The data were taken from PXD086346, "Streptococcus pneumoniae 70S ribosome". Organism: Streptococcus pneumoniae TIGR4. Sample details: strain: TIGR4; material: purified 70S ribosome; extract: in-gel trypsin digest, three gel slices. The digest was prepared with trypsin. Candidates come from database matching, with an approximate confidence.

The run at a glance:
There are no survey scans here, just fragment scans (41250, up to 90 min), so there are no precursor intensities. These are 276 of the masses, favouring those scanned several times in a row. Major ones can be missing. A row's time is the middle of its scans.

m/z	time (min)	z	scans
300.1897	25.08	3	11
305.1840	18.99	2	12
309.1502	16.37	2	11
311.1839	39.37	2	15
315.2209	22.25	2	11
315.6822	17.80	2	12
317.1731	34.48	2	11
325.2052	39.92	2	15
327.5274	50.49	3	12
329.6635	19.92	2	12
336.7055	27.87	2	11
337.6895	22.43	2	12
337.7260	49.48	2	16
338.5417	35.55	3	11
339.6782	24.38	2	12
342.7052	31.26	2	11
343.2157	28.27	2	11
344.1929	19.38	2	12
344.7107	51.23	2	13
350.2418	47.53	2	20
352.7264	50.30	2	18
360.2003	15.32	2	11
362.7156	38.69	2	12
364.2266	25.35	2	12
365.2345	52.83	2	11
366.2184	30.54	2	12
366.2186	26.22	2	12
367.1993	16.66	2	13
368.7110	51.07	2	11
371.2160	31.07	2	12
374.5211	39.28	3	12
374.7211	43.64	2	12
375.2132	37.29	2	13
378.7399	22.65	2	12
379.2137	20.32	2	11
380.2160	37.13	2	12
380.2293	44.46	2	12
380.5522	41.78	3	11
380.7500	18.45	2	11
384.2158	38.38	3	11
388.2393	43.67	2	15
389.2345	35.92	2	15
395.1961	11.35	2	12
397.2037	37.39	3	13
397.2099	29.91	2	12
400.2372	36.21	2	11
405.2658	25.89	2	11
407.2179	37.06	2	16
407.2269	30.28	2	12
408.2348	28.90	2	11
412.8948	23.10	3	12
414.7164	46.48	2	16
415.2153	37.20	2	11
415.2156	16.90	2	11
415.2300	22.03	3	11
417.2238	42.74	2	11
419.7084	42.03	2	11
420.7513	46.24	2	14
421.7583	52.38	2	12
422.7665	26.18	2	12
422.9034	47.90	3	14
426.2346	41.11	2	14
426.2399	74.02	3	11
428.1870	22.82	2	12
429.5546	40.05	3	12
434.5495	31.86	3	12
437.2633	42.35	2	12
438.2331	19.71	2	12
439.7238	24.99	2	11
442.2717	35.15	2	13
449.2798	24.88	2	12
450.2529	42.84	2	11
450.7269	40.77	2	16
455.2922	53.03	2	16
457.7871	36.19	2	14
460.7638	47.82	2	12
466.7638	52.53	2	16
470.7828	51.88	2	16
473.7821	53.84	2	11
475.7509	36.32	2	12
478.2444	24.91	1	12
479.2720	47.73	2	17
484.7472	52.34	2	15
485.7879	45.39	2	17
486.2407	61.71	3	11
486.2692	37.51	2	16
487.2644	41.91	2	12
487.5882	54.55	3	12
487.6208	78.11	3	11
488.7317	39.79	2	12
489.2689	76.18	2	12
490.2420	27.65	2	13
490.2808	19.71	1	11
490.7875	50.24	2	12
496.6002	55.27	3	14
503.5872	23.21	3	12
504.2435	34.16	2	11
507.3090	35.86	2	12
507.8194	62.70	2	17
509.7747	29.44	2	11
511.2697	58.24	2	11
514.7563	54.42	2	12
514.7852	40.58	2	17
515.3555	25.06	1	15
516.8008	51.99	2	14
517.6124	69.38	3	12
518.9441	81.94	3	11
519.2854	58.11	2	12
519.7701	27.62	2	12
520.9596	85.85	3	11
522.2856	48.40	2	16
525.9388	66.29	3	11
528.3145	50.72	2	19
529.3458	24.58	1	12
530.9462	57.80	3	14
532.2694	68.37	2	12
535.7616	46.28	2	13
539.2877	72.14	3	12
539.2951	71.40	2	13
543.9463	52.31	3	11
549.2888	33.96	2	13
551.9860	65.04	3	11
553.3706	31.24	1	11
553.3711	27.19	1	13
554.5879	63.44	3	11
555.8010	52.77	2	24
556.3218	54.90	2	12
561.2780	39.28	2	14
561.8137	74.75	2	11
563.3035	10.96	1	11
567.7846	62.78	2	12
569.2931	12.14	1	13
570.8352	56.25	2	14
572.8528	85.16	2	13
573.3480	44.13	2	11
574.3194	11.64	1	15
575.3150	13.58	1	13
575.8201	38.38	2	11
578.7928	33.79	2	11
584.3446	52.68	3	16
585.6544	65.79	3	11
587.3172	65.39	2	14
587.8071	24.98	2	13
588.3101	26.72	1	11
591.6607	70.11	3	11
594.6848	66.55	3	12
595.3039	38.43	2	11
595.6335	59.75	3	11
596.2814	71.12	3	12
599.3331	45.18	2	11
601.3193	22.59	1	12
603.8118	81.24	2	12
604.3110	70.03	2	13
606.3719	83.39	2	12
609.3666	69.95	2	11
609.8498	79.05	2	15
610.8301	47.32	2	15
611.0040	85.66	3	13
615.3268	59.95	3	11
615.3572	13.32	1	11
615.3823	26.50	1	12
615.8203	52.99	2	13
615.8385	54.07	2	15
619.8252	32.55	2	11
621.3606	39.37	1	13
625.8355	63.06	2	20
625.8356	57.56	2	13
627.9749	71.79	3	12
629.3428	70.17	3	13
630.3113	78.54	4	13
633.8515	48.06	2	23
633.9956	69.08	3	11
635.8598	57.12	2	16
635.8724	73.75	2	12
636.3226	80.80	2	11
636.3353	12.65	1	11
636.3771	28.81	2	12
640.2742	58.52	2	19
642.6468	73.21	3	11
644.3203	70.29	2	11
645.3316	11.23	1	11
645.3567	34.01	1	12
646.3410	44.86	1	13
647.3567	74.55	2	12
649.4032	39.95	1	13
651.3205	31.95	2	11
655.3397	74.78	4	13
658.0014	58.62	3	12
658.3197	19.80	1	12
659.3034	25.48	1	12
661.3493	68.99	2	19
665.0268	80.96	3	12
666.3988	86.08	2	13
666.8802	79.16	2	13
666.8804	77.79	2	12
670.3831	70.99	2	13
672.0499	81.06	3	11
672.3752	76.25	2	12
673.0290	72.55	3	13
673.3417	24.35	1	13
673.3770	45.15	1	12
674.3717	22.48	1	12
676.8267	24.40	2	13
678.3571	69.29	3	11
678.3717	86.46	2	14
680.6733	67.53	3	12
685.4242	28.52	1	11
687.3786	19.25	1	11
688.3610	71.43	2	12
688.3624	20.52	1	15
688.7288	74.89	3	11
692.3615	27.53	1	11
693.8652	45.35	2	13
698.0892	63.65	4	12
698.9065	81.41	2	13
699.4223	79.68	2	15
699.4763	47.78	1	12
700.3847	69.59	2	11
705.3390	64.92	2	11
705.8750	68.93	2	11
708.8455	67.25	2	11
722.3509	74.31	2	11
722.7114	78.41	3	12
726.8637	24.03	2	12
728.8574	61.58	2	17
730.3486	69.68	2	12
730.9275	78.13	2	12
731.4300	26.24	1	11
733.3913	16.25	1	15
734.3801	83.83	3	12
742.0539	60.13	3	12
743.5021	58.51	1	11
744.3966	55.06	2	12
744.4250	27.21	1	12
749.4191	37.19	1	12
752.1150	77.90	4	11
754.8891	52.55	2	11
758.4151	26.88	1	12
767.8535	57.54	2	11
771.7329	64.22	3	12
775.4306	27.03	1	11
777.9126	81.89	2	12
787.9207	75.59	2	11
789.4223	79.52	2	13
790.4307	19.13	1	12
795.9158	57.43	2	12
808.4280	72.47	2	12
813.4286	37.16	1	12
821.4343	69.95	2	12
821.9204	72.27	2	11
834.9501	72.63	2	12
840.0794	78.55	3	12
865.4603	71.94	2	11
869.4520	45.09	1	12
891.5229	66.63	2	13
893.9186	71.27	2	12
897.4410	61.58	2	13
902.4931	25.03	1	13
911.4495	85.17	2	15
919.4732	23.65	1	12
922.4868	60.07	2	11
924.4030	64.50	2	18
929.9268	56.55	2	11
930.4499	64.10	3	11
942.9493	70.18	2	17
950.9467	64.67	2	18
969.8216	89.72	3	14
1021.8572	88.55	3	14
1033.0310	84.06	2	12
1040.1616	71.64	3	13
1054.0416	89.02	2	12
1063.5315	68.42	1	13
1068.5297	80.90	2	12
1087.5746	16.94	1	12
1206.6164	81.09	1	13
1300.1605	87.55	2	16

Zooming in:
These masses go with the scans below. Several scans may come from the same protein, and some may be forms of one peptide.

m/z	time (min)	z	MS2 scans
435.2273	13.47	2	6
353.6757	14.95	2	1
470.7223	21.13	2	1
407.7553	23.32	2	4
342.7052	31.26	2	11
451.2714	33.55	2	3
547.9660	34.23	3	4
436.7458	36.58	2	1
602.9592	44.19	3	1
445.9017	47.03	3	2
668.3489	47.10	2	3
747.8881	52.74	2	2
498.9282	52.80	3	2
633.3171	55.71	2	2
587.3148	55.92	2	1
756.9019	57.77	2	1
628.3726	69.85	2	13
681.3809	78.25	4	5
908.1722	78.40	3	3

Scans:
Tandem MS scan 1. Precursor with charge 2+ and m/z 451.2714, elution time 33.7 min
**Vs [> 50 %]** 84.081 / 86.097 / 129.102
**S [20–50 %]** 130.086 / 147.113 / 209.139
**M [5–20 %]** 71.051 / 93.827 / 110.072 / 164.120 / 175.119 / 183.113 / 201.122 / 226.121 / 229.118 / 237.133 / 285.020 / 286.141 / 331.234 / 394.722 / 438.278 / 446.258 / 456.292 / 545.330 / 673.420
Fragment matches: 147.11 -> y(1); 331.23 -> y(3); 446.26 -> y(4); 545.33 -> y(5); 673.42 -> y(6); 394.72 -> y(7)^2; 229.12 -> b(2); 129.10 -> y(1)-H2O; 130.09 -> y(1)-NH3; 438.28 -> b(4)-H2O; 201.12 -> a(2); 286.14 -> int. VDA; 84.08 -> immonium K-NH3; 86.10 -> immonium L/I
Putative IDs: {"LDKVDALK": "99%"}
Source protein: S-adenosylmethionine synthase (metK, Q97RN9)

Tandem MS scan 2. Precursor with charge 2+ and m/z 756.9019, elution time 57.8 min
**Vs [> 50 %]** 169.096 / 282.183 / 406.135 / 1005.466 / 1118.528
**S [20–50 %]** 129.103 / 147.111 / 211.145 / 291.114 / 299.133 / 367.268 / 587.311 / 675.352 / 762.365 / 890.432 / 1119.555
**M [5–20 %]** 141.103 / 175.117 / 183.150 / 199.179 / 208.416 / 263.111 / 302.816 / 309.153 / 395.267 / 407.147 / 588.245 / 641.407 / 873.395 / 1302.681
Fragment matches: 175.12 -> y(1); 675.35 -> y(6); 762.37 -> y(7); 890.43 -> y(8); 1005.47 -> y(9); 1118.53 -> y(10); 1302.68 -> y(12); 211.15 -> b(2); 282.18 -> b(3); 395.27 -> b(4); 873.40 -> y(8)-NH3; 183.15 -> a(2); 141.10 -> int. PA-CO; 169.10 -> int. PA
Putative IDs: {"IPALLDQSGTENVR": "99%"}
Source protein: Glutathione S-transferase family protein (SP_1550, A0A0H2UQV0)

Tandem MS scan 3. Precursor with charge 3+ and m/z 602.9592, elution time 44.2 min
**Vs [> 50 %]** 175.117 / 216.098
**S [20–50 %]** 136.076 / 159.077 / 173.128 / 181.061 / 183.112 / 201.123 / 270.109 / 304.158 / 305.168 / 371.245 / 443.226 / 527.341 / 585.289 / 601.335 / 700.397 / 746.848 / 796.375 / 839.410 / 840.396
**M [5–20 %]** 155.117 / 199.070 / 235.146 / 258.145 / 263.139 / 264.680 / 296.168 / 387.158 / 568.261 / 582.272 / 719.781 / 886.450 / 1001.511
Fragment matches: 175.12 -> y(1); 371.25 -> y(3); 527.34 -> y(4); 443.23 -> y(7)^2; 582.27 -> y(9)^2; 746.85 -> y(12)^2; 796.38 -> y(13)^2; 216.10 -> b(2); 199.07 -> b(2)-NH3; 173.13 -> int. VT-CO; 183.11 -> int. VT-H2O; 201.12 -> int. VT; 136.08 -> immonium Y
Putative IDs: {"SQVTVEYDENDRPVR": "99%"}
Source protein: S-adenosylmethionine synthase (metK, Q97RN9)

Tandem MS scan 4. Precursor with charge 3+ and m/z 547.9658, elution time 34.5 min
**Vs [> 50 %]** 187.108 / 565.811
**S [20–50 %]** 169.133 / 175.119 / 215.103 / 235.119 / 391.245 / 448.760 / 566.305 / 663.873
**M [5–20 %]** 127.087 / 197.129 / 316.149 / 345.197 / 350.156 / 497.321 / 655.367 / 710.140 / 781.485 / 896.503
Fragment matches: 175.12 -> y(1); 497.32 -> y(4); 781.49 -> y(7); 391.25 -> y(7)^2; 896.50 -> y(8); 448.76 -> y(8)^2; 565.81 -> y(10)^2; 663.87 -> y(12)^2; 215.10 -> b(2); 316.15 -> b(3); 655.37 -> y(12)-NH3^2; 187.11 -> a(2); 169.13 -> int. PV-CO; 197.13 -> int. PV; 235.12 -> int. PH
Putative IDs: {"DVTPVPHN(deam)GARPPKR": "98%"}
Source protein: Small ribosomal subunit protein uS11 (rpsK, P66359)

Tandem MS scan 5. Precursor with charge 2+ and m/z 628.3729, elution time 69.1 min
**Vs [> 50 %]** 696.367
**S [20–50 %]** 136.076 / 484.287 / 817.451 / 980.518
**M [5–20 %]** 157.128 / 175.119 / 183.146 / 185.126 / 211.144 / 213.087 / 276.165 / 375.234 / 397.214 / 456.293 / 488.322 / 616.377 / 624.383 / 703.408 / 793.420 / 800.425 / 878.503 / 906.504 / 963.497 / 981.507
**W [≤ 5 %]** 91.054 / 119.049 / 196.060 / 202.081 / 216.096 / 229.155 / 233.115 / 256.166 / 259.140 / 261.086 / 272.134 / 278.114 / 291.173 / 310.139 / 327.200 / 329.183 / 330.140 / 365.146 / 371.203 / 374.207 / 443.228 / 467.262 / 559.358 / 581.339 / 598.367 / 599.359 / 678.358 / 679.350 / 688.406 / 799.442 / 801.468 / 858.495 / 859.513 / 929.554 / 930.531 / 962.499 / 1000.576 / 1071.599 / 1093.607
Fragment matches: 175.12 -> y(1); 559.36 -> y(5); 688.41 -> y(6); 801.47 -> y(7); 858.50 -> y(8); 929.55 -> y(9); 1000.58 -> y(10); 1071.60 -> y(11); 185.13 -> b(2); 256.17 -> b(3); 327.20 -> b(4)
Putative IDs: {"ALAAAGLEVTAIR": "90%"}
Source protein: Small ribosomal subunit protein uS11 (rpsK, P66359)
Looks chimeric with: RDVLPDPLYNSQLVTR (3+, m/z 629.34): 272.13 -> b(2); 276.17 -> y(2); 371.20 -> b(3); 375.23 -> y(3); 484.29 -> b(4); 581.34 -> b(5); 616.38 -> y(5); 696.37 -> b(6); 703.41 -> y(6); 793.42 -> b(7); 817.45 -> y(7); 906.50 -> b(8); 980.52 -> y(8)

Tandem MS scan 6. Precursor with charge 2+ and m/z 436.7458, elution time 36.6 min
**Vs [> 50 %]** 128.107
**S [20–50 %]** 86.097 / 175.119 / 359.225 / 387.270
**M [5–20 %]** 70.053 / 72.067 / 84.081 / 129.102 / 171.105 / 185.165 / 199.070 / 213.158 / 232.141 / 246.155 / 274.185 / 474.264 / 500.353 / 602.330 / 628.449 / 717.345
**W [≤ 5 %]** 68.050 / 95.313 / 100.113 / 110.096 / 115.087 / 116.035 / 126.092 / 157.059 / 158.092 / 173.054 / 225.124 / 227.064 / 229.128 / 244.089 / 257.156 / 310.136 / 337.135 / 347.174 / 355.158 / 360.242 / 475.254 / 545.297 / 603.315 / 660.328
Fragment matches: 175.12 -> y(1); 246.16 -> y(2); 474.26 -> y(4); 660.33 -> y(6); 213.16 -> b(2); 158.09 -> y(1)-NH3; 229.13 -> y(2)-NH3; 185.17 -> a(2); 86.10 -> immonium L/I
Putative IDs: {"VIADIDAR": "95%"}
Source protein: Preprotein translocase subunit SecB (AZJ28_01965, A0A064C2V6)

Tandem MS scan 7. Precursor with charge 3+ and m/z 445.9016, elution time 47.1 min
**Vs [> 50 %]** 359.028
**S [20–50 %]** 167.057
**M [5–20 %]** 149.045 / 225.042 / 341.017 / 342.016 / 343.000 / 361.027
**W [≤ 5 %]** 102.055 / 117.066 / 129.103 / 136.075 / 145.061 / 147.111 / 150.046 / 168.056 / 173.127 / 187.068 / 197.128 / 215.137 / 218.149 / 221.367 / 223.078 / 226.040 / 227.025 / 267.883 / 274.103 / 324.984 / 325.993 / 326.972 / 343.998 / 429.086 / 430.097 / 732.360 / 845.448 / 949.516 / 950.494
Fragment matches: 147.11 -> y(1); 218.15 -> y(2); 949.52 -> y(8); 145.06 -> b(2); 274.10 -> b(3); 129.10 -> y(1)-H2O; 845.45 -> y(7)-NH3; 732.36 -> b(7)-H2O; 117.07 -> a(2); 102.06 -> immonium E; 136.08 -> immonium Y
Putative IDs: {"SGEISYLRPDAK": "90%"}
Source protein: S-adenosylmethionine synthase (metK, Q97RN9)

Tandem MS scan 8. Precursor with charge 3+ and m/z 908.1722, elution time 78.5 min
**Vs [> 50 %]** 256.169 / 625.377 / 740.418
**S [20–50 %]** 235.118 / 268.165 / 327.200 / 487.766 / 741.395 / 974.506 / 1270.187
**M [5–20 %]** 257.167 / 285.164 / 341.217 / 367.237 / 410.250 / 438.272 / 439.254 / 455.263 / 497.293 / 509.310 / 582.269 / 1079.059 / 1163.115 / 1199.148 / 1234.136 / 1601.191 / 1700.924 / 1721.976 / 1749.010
Fragment matches: 341.22 -> y(3); 625.38 -> y(6); 740.42 -> y(7); 974.51 -> y(9); 487.77 -> y(9)^2; 1163.12 -> y(22)^2; 256.17 -> b(3); 327.20 -> b(4); 455.26 -> b(6); 1749.01 -> b(18); 235.12 -> int. PH
Putative IDs: {"ALAAAGLEVTAIRDVTPVPHN(deam)GARPPK": "90%"}
Source protein: Small ribosomal subunit protein uS11 (rpsK, P66359)

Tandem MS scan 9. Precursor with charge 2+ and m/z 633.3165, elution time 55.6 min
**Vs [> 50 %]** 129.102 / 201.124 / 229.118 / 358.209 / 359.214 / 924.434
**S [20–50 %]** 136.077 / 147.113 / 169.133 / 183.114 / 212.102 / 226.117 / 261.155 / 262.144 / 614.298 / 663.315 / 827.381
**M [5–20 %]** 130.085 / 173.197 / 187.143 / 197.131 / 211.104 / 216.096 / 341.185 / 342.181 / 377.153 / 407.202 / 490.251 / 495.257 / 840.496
Fragment matches: 147.11 -> y(1); 490.25 -> y(4); 827.38 -> y(7); 924.43 -> y(8); 229.12 -> b(2); 129.10 -> y(1)-H2O; 130.09 -> y(1)-NH3; 201.12 -> a(2); 136.08 -> immonium Y
Putative IDs: {"EVIPSSYLDDK": "99%"}
Source protein: S-adenosylmethionine synthase (metK, Q97RN9)

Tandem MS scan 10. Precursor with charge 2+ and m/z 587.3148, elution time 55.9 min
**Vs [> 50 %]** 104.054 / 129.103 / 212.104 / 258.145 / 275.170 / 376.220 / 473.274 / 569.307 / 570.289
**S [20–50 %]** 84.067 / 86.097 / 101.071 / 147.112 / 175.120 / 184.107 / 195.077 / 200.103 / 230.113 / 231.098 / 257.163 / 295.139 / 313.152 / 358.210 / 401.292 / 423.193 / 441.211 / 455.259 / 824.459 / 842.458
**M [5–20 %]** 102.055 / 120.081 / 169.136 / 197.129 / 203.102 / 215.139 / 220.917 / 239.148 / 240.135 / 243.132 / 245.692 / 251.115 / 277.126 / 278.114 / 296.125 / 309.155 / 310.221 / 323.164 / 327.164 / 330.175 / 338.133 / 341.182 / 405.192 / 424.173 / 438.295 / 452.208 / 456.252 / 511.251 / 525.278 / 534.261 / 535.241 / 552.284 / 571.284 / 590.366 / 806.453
Fragment matches: none made
Putative IDs: unassigned

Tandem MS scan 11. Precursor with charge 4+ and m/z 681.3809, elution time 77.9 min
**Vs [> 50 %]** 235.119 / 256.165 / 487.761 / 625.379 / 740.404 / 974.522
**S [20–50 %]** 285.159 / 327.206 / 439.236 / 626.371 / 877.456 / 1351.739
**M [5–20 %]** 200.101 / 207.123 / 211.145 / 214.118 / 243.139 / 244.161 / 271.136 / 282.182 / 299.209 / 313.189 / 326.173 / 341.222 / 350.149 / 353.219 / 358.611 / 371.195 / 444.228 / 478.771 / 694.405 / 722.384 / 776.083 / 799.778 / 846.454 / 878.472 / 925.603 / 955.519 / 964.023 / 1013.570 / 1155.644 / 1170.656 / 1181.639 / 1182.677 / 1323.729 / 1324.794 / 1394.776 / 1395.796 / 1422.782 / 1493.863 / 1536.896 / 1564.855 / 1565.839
The same neutral mass as scan 8, in a different charge state. Shared peaks include that scan's b(3), b(4), y(3), y(6), y(7), y(9) and y(9)^2.
Fragment matches: 244.16 -> y(2); 341.22 -> y(3); 625.38 -> y(6); 313.19 -> y(6)^2; 740.40 -> y(7); 877.46 -> y(8); 439.24 -> y(8)^2; 974.52 -> y(9); 487.76 -> y(9)^2; 1170.66 -> y(11); 964.02 -> y(18)^2; 1013.57 -> y(19)^2; 256.17 -> b(3); 327.21 -> b(4); 955.52 -> y(18)-NH3^2; 299.21 -> a(4); 200.10 -> int. AAG; 207.12 -> int. PH-CO; 214.12 -> int. AAA; 235.12 -> int. PH; 371.20 -> int. AGLE
Putative IDs: {"ALAAAGLEVTAIRDVTPVPHN(deam)GARPPK": "90%"}
Source protein: Small ribosomal subunit protein uS11 (rpsK, P66359)

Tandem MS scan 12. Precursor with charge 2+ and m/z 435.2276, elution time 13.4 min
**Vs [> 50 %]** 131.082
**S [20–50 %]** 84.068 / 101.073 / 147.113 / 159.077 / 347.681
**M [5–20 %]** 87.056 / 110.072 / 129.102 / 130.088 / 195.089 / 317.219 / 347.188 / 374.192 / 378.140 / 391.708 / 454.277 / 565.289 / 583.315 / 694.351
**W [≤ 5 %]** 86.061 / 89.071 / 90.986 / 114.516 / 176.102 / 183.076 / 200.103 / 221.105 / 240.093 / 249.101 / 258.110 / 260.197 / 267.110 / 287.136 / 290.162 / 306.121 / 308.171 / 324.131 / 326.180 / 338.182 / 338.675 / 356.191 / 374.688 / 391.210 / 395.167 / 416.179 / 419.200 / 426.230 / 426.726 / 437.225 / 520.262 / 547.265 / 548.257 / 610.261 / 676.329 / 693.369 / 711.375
Fragment matches: 147.11 -> y(1); 260.20 -> y(2); 317.22 -> y(3); 454.28 -> y(4); 583.32 -> y(5); 711.38 -> y(6); 356.19 -> y(6)^2; 391.71 -> y(7)^2; 159.08 -> b(2); 287.14 -> b(3); 416.18 -> b(4); 610.26 -> b(6); 129.10 -> y(1)-H2O; 130.09 -> y(1)-NH3; 693.37 -> y(6)-H2O; 694.35 -> y(6)-NH3; 347.19 -> y(6)-H2O^2; 347.68 -> y(6)-NH3^2; 131.08 -> a(2); 426.23 -> prec-H2O^2; 195.09 -> int. HG; 200.10 -> int. AQ; 249.10 -> int. EH-H2O; 258.11 -> int. QE; 267.11 -> int. EH; 306.12 -> int. EHG-H2O; 308.17 -> int. HGL; 324.13 -> int. EHG; 395.17 -> int. QEH; 110.07 -> immonium H
Putative IDs: {"SAQEHGLK": "99%"}
Source protein: Small ribosomal subunit protein uS11 (rpsK, P66359)

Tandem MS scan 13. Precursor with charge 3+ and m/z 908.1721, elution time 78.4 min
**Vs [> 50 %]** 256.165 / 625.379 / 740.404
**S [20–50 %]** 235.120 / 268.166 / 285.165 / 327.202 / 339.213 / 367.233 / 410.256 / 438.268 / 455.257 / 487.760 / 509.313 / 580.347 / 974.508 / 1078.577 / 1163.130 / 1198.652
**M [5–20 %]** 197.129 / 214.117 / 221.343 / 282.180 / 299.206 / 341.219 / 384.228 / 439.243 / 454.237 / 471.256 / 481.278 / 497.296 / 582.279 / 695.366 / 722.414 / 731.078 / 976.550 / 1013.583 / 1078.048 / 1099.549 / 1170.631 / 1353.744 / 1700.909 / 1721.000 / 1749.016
The same neutral mass as scan 11, in a different charge state. Shared peaks include scan 11's y(3), y(6), y(7), y(8)^2, y(9), y(9)^2, y(11) and y(19)^2.
Fragment matches: 341.22 -> y(3); 625.38 -> y(6); 740.40 -> y(7); 439.24 -> y(8)^2; 974.51 -> y(9); 487.76 -> y(9)^2; 1170.63 -> y(11); 1013.58 -> y(19)^2; 1163.13 -> y(22)^2; 1198.65 -> y(23)^2; 256.17 -> b(3); 327.20 -> b(4); 455.26 -> b(6); 1749.02 -> b(18); 1353.74 -> y(13)-NH3; 299.21 -> a(4); 1721.00 -> a(18); 197.13 -> int. PV; 214.12 -> int. AAA; 235.12 -> int. PH; 285.17 -> int. GAR
Putative IDs: {"ALAAAGLEVTAIRDVTPVPHN(deam)GARPPK": "90%"}
Source protein: Small ribosomal subunit protein uS11 (rpsK, P66359)

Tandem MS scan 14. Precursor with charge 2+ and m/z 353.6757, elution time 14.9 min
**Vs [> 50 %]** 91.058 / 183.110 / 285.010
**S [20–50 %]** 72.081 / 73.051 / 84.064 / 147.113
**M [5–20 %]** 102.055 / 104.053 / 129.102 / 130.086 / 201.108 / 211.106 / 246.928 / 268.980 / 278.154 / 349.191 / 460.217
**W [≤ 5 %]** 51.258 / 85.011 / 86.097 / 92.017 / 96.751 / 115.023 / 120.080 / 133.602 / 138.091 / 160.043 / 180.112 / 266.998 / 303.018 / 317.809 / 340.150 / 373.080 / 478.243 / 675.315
Fragment matches: none made
Putative IDs: unidentified

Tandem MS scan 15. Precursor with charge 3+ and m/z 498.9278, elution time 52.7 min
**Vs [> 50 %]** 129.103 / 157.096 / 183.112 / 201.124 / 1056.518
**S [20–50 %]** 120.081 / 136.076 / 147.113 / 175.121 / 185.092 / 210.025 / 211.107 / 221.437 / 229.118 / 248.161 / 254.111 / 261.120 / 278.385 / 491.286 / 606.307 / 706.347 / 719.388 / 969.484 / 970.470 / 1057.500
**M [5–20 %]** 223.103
Against scan 9, this peptide measures about 229.14 Da heavier. Recurring here: that scan's b(2) and y(1). Moved by the same mass: scan 9's y(4) to 719.39 (y(6) here), y(7) to 1056.52 (y(9) here).
Fragment matches: 147.11 -> y(1); 248.16 -> y(2); 491.29 -> y(4); 606.31 -> y(5); 719.39 -> y(6); 969.48 -> y(8); 1056.52 -> y(9); 229.12 -> b(2); 129.10 -> y(1)-H2O; 211.11 -> b(2)-H2O; 201.12 -> a(2); 157.10 -> int. PS-CO; 185.09 -> int. PS; 136.08 -> immonium Y
Putative IDs: {"EVIPSSYLDDKTK": "99%"}
Source protein: S-adenosylmethionine synthase (metK, Q97RN9)

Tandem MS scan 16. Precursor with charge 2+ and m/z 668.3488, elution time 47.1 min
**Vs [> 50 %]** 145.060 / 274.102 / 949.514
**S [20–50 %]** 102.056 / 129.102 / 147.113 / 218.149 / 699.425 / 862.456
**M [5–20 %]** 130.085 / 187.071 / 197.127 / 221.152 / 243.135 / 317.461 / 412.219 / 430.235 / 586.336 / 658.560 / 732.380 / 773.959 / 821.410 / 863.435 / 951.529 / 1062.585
Same neutral mass as scan 7, at another charge and at about the same time. Recurring here: scan 7's b(2), b(3), y(1), y(2) and y(8).
Fragment matches: 147.11 -> y(1); 218.15 -> y(2); 430.24 -> y(4); 586.34 -> y(5); 699.43 -> y(6); 949.51 -> y(8); 1062.59 -> y(9); 145.06 -> b(2); 274.10 -> b(3); 129.10 -> y(1)-H2O; 130.09 -> y(1)-NH3; 412.22 -> y(4)-H2O; 187.07 -> int. GE; 243.14 -> int. EI; 102.06 -> immonium E
Putative IDs: {"SGEISYLRPDAK": "99%"}
Source protein: S-adenosylmethionine synthase (metK, Q97RN9)

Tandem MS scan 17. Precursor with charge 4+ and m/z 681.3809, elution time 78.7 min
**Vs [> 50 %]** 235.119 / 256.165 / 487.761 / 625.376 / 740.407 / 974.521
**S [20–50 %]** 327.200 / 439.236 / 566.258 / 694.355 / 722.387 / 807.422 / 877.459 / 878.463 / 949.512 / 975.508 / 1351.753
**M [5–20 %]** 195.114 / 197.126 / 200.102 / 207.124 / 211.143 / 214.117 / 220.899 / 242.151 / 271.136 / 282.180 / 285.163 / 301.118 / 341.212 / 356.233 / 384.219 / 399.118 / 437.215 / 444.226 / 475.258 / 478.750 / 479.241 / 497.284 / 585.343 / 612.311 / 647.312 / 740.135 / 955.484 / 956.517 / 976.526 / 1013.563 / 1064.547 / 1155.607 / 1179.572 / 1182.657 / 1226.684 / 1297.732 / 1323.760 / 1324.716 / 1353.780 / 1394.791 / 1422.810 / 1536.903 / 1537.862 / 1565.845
Same precursor as scan 11. Recurring here: scan 11's b(4), y(6), y(7), y(8), y(8)^2, y(9), y(9)^2 and y(19)^2.
Fragment matches: 341.21 -> y(3); 625.38 -> y(6); 740.41 -> y(7); 877.46 -> y(8); 439.24 -> y(8)^2; 974.52 -> y(9); 487.76 -> y(9)^2; 1013.56 -> y(19)^2; 256.17 -> b(3); 327.20 -> b(4); 479.24 -> y(9)-NH3^2; 1182.66 -> b(24)-H2O^2; 195.11 -> int. PP; 197.13 -> int. PV; 200.10 -> int. AAG; 207.12 -> int. PH-CO; 214.12 -> int. AAA; 235.12 -> int. PH; 242.15 -> int. AGL
Putative IDs: {"ALAAAGLEVTAIRDVTPVPHN(deam)GARPPK": "90%"}
Source protein: Small ribosomal subunit protein uS11 (rpsK, P66359)

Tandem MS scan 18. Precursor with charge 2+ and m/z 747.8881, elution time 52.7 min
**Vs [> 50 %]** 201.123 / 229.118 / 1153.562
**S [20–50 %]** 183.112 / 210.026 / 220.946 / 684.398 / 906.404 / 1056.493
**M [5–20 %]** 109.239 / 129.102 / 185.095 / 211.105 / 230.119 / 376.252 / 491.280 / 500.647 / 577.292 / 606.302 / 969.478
The same neutral mass as scan 15, in a different charge state and at about the same time. Shared peaks include scan 15's b(2), y(4), y(5) and y(8).
Fragment matches: 376.25 -> y(3); 491.28 -> y(4); 606.30 -> y(5); 969.48 -> y(8); 1056.49 -> y(9); 1153.56 -> y(10); 577.29 -> y(10)^2; 229.12 -> b(2); 129.10 -> y(1)-H2O; 211.11 -> b(2)-H2O; 201.12 -> a(2)
Putative IDs: {"EVIPSSYLDDKTK": "99%"}
Source protein: S-adenosylmethionine synthase (metK, Q97RN9)

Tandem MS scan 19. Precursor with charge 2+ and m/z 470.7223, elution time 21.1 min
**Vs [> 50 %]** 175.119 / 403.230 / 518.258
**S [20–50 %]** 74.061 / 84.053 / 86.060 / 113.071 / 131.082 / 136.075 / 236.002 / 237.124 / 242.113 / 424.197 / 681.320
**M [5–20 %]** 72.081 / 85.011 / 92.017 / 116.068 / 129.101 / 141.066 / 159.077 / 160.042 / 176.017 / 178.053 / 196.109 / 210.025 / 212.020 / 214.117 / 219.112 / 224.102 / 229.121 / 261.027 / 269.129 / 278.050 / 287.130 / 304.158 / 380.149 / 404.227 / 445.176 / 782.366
Fragment matches: 175.12 -> y(1); 304.16 -> y(2); 403.23 -> y(3); 518.26 -> y(4); 681.32 -> y(5); 782.37 -> y(6); 159.08 -> b(2); 141.07 -> b(2)-H2O; 242.11 -> b(3)-H2O; 131.08 -> a(2); 72.08 -> immonium V; 74.06 -> immonium T; 136.08 -> immonium Y
Putative IDs: {"GTTYDVER": "99%"}
Source protein: APH domain protein (SPRM200_1715, A0A2U3RWV2)

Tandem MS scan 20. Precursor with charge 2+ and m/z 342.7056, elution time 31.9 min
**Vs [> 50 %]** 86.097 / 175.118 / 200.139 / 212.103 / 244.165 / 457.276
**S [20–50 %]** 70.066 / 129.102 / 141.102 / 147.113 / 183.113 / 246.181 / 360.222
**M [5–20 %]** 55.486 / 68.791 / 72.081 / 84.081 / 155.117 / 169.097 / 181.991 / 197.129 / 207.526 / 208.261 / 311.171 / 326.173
Fragment matches: none made
Putative IDs: unassigned

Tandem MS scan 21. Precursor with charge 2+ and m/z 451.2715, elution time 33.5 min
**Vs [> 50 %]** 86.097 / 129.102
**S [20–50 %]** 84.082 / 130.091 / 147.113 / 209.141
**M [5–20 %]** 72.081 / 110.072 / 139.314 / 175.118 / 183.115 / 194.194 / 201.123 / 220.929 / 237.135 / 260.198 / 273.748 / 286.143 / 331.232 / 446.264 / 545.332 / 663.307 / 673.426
The same precursor as scan 1 and at about the same time. Recurring here: scan 1's y(1), y(3), y(4), y(5) and y(6).
Fragment matches: 147.11 -> y(1); 260.20 -> y(2); 331.23 -> y(3); 446.26 -> y(4); 545.33 -> y(5); 673.43 -> y(6); 129.10 -> y(1)-H2O; 201.12 -> a(2); 286.14 -> int. VDA; 72.08 -> immonium V; 84.08 -> immonium K-NH3; 86.10 -> immonium L/I
Putative IDs: {"LDKVDALK": "99%"}
Source protein: S-adenosylmethionine synthase (metK, Q97RN9)

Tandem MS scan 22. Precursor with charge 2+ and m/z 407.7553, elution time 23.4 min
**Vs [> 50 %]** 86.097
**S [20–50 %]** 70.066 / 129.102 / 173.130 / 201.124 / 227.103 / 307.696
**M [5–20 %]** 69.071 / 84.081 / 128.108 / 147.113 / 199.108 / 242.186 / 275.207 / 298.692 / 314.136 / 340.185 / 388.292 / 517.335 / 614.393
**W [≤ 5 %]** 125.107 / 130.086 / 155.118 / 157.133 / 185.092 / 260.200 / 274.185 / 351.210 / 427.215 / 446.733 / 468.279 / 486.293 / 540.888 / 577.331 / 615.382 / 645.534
Fragment matches: 147.11 -> y(1); 275.21 -> y(2); 388.29 -> y(3); 517.34 -> y(4); 614.39 -> y(5); 307.70 -> y(5)^2; 351.21 -> y(6)^2; 201.12 -> b(2); 427.22 -> b(4); 129.10 -> y(1)-H2O; 130.09 -> y(1)-NH3; 298.69 -> y(5)-H2O^2; 173.13 -> a(2); 185.09 -> int. SP; 199.11 -> int. PE-CO; 227.10 -> int. PE; 242.19 -> int. LK; 314.14 -> int. SPE; 340.19 -> int. PEL; 468.28 -> int. PELK; 70.07 -> immonium P; 84.08 -> immonium K-NH3; 86.10 -> immonium L/I
Putative IDs: {"ISPELKK": "99%"}
Source protein: APH domain protein (SPRM200_1715, A0A2U3RWV2)

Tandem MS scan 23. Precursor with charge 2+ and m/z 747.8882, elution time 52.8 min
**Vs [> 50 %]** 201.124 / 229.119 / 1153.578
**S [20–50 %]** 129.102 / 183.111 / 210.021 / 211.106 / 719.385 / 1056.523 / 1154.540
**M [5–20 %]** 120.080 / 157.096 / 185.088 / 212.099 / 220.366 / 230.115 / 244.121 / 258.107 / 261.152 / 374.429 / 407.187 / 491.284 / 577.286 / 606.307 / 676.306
The same precursor as scan 18 and at about the same time. Shared peaks include scan 18's b(2), y(4), y(5), y(10) and y(10)^2.
Fragment matches: 491.28 -> y(4); 606.31 -> y(5); 1056.52 -> y(9); 1153.58 -> y(10); 577.29 -> y(10)^2; 229.12 -> b(2); 129.10 -> y(1)-H2O; 211.11 -> b(2)-H2O; 201.12 -> a(2)
Putative IDs: {"EVIPSSYLDDKTK": "99%"}
Source protein: S-adenosylmethionine synthase (metK, Q97RN9)

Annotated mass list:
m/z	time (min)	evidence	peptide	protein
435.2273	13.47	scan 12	SAQEHGLK	rpsK
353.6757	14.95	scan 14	unknown	-
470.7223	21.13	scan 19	GTTYDVER	APH domain protein (A0A2U3RWV2)
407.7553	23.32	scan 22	ISPELKK	APH domain protein (A0A2U3RWV2)
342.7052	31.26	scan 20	unknown	-
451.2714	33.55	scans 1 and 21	LDKVDALK	metK
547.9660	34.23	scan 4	DVTPVPHN(deam)GARPPKR	rpsK
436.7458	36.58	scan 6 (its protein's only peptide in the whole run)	VIADIDAR	Preprotein translocase subunit SecB (A0A064C2V6) (rests on one peptide)
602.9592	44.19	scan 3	SQVTVEYDENDRPVR	metK
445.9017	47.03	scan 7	SGEISYLRPDAK	metK
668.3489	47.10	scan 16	SGEISYLRPDAK	metK
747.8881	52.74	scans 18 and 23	EVIPSSYLDDKTK	metK
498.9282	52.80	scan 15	EVIPSSYLDDKTK	metK
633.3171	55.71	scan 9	EVIPSSYLDDK	metK
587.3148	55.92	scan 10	unknown	-
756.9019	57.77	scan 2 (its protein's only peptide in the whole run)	IPALLDQSGTENVR	Glutathione S-transferase family protein (A0A0H2UQV0) (rests on one peptide)
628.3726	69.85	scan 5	ALAAAGLEVTAIR	rpsK
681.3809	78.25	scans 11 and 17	ALAAAGLEVTAIRDVTPVPHN(deam)GARPPK	rpsK
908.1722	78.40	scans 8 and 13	ALAAAGLEVTAIRDVTPVPHN(deam)GARPPK	rpsK

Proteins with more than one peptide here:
- Scans 1, 3, 7, 9, 15, 16, 18, 21 and 23: 5 peptides of S-adenosylmethionine synthase (metK, Q97RN9). These scans cover residues 166-192, 222-234 and 385-392 of its 396 residues.
- Scans 4, 5, 8, 11, 12, 13 and 17: 4 peptides of Small ribosomal subunit protein uS11 (rpsK, P66359). These scans cover residues 71-78 and 97-124 of its 127 residues.
- Scans 19 and 22: 2 peptides of APH domain protein (SPRM200_1715, A0A2U3RWV2). These scans cover residues 6-12 and 52-59 of its 264 residues.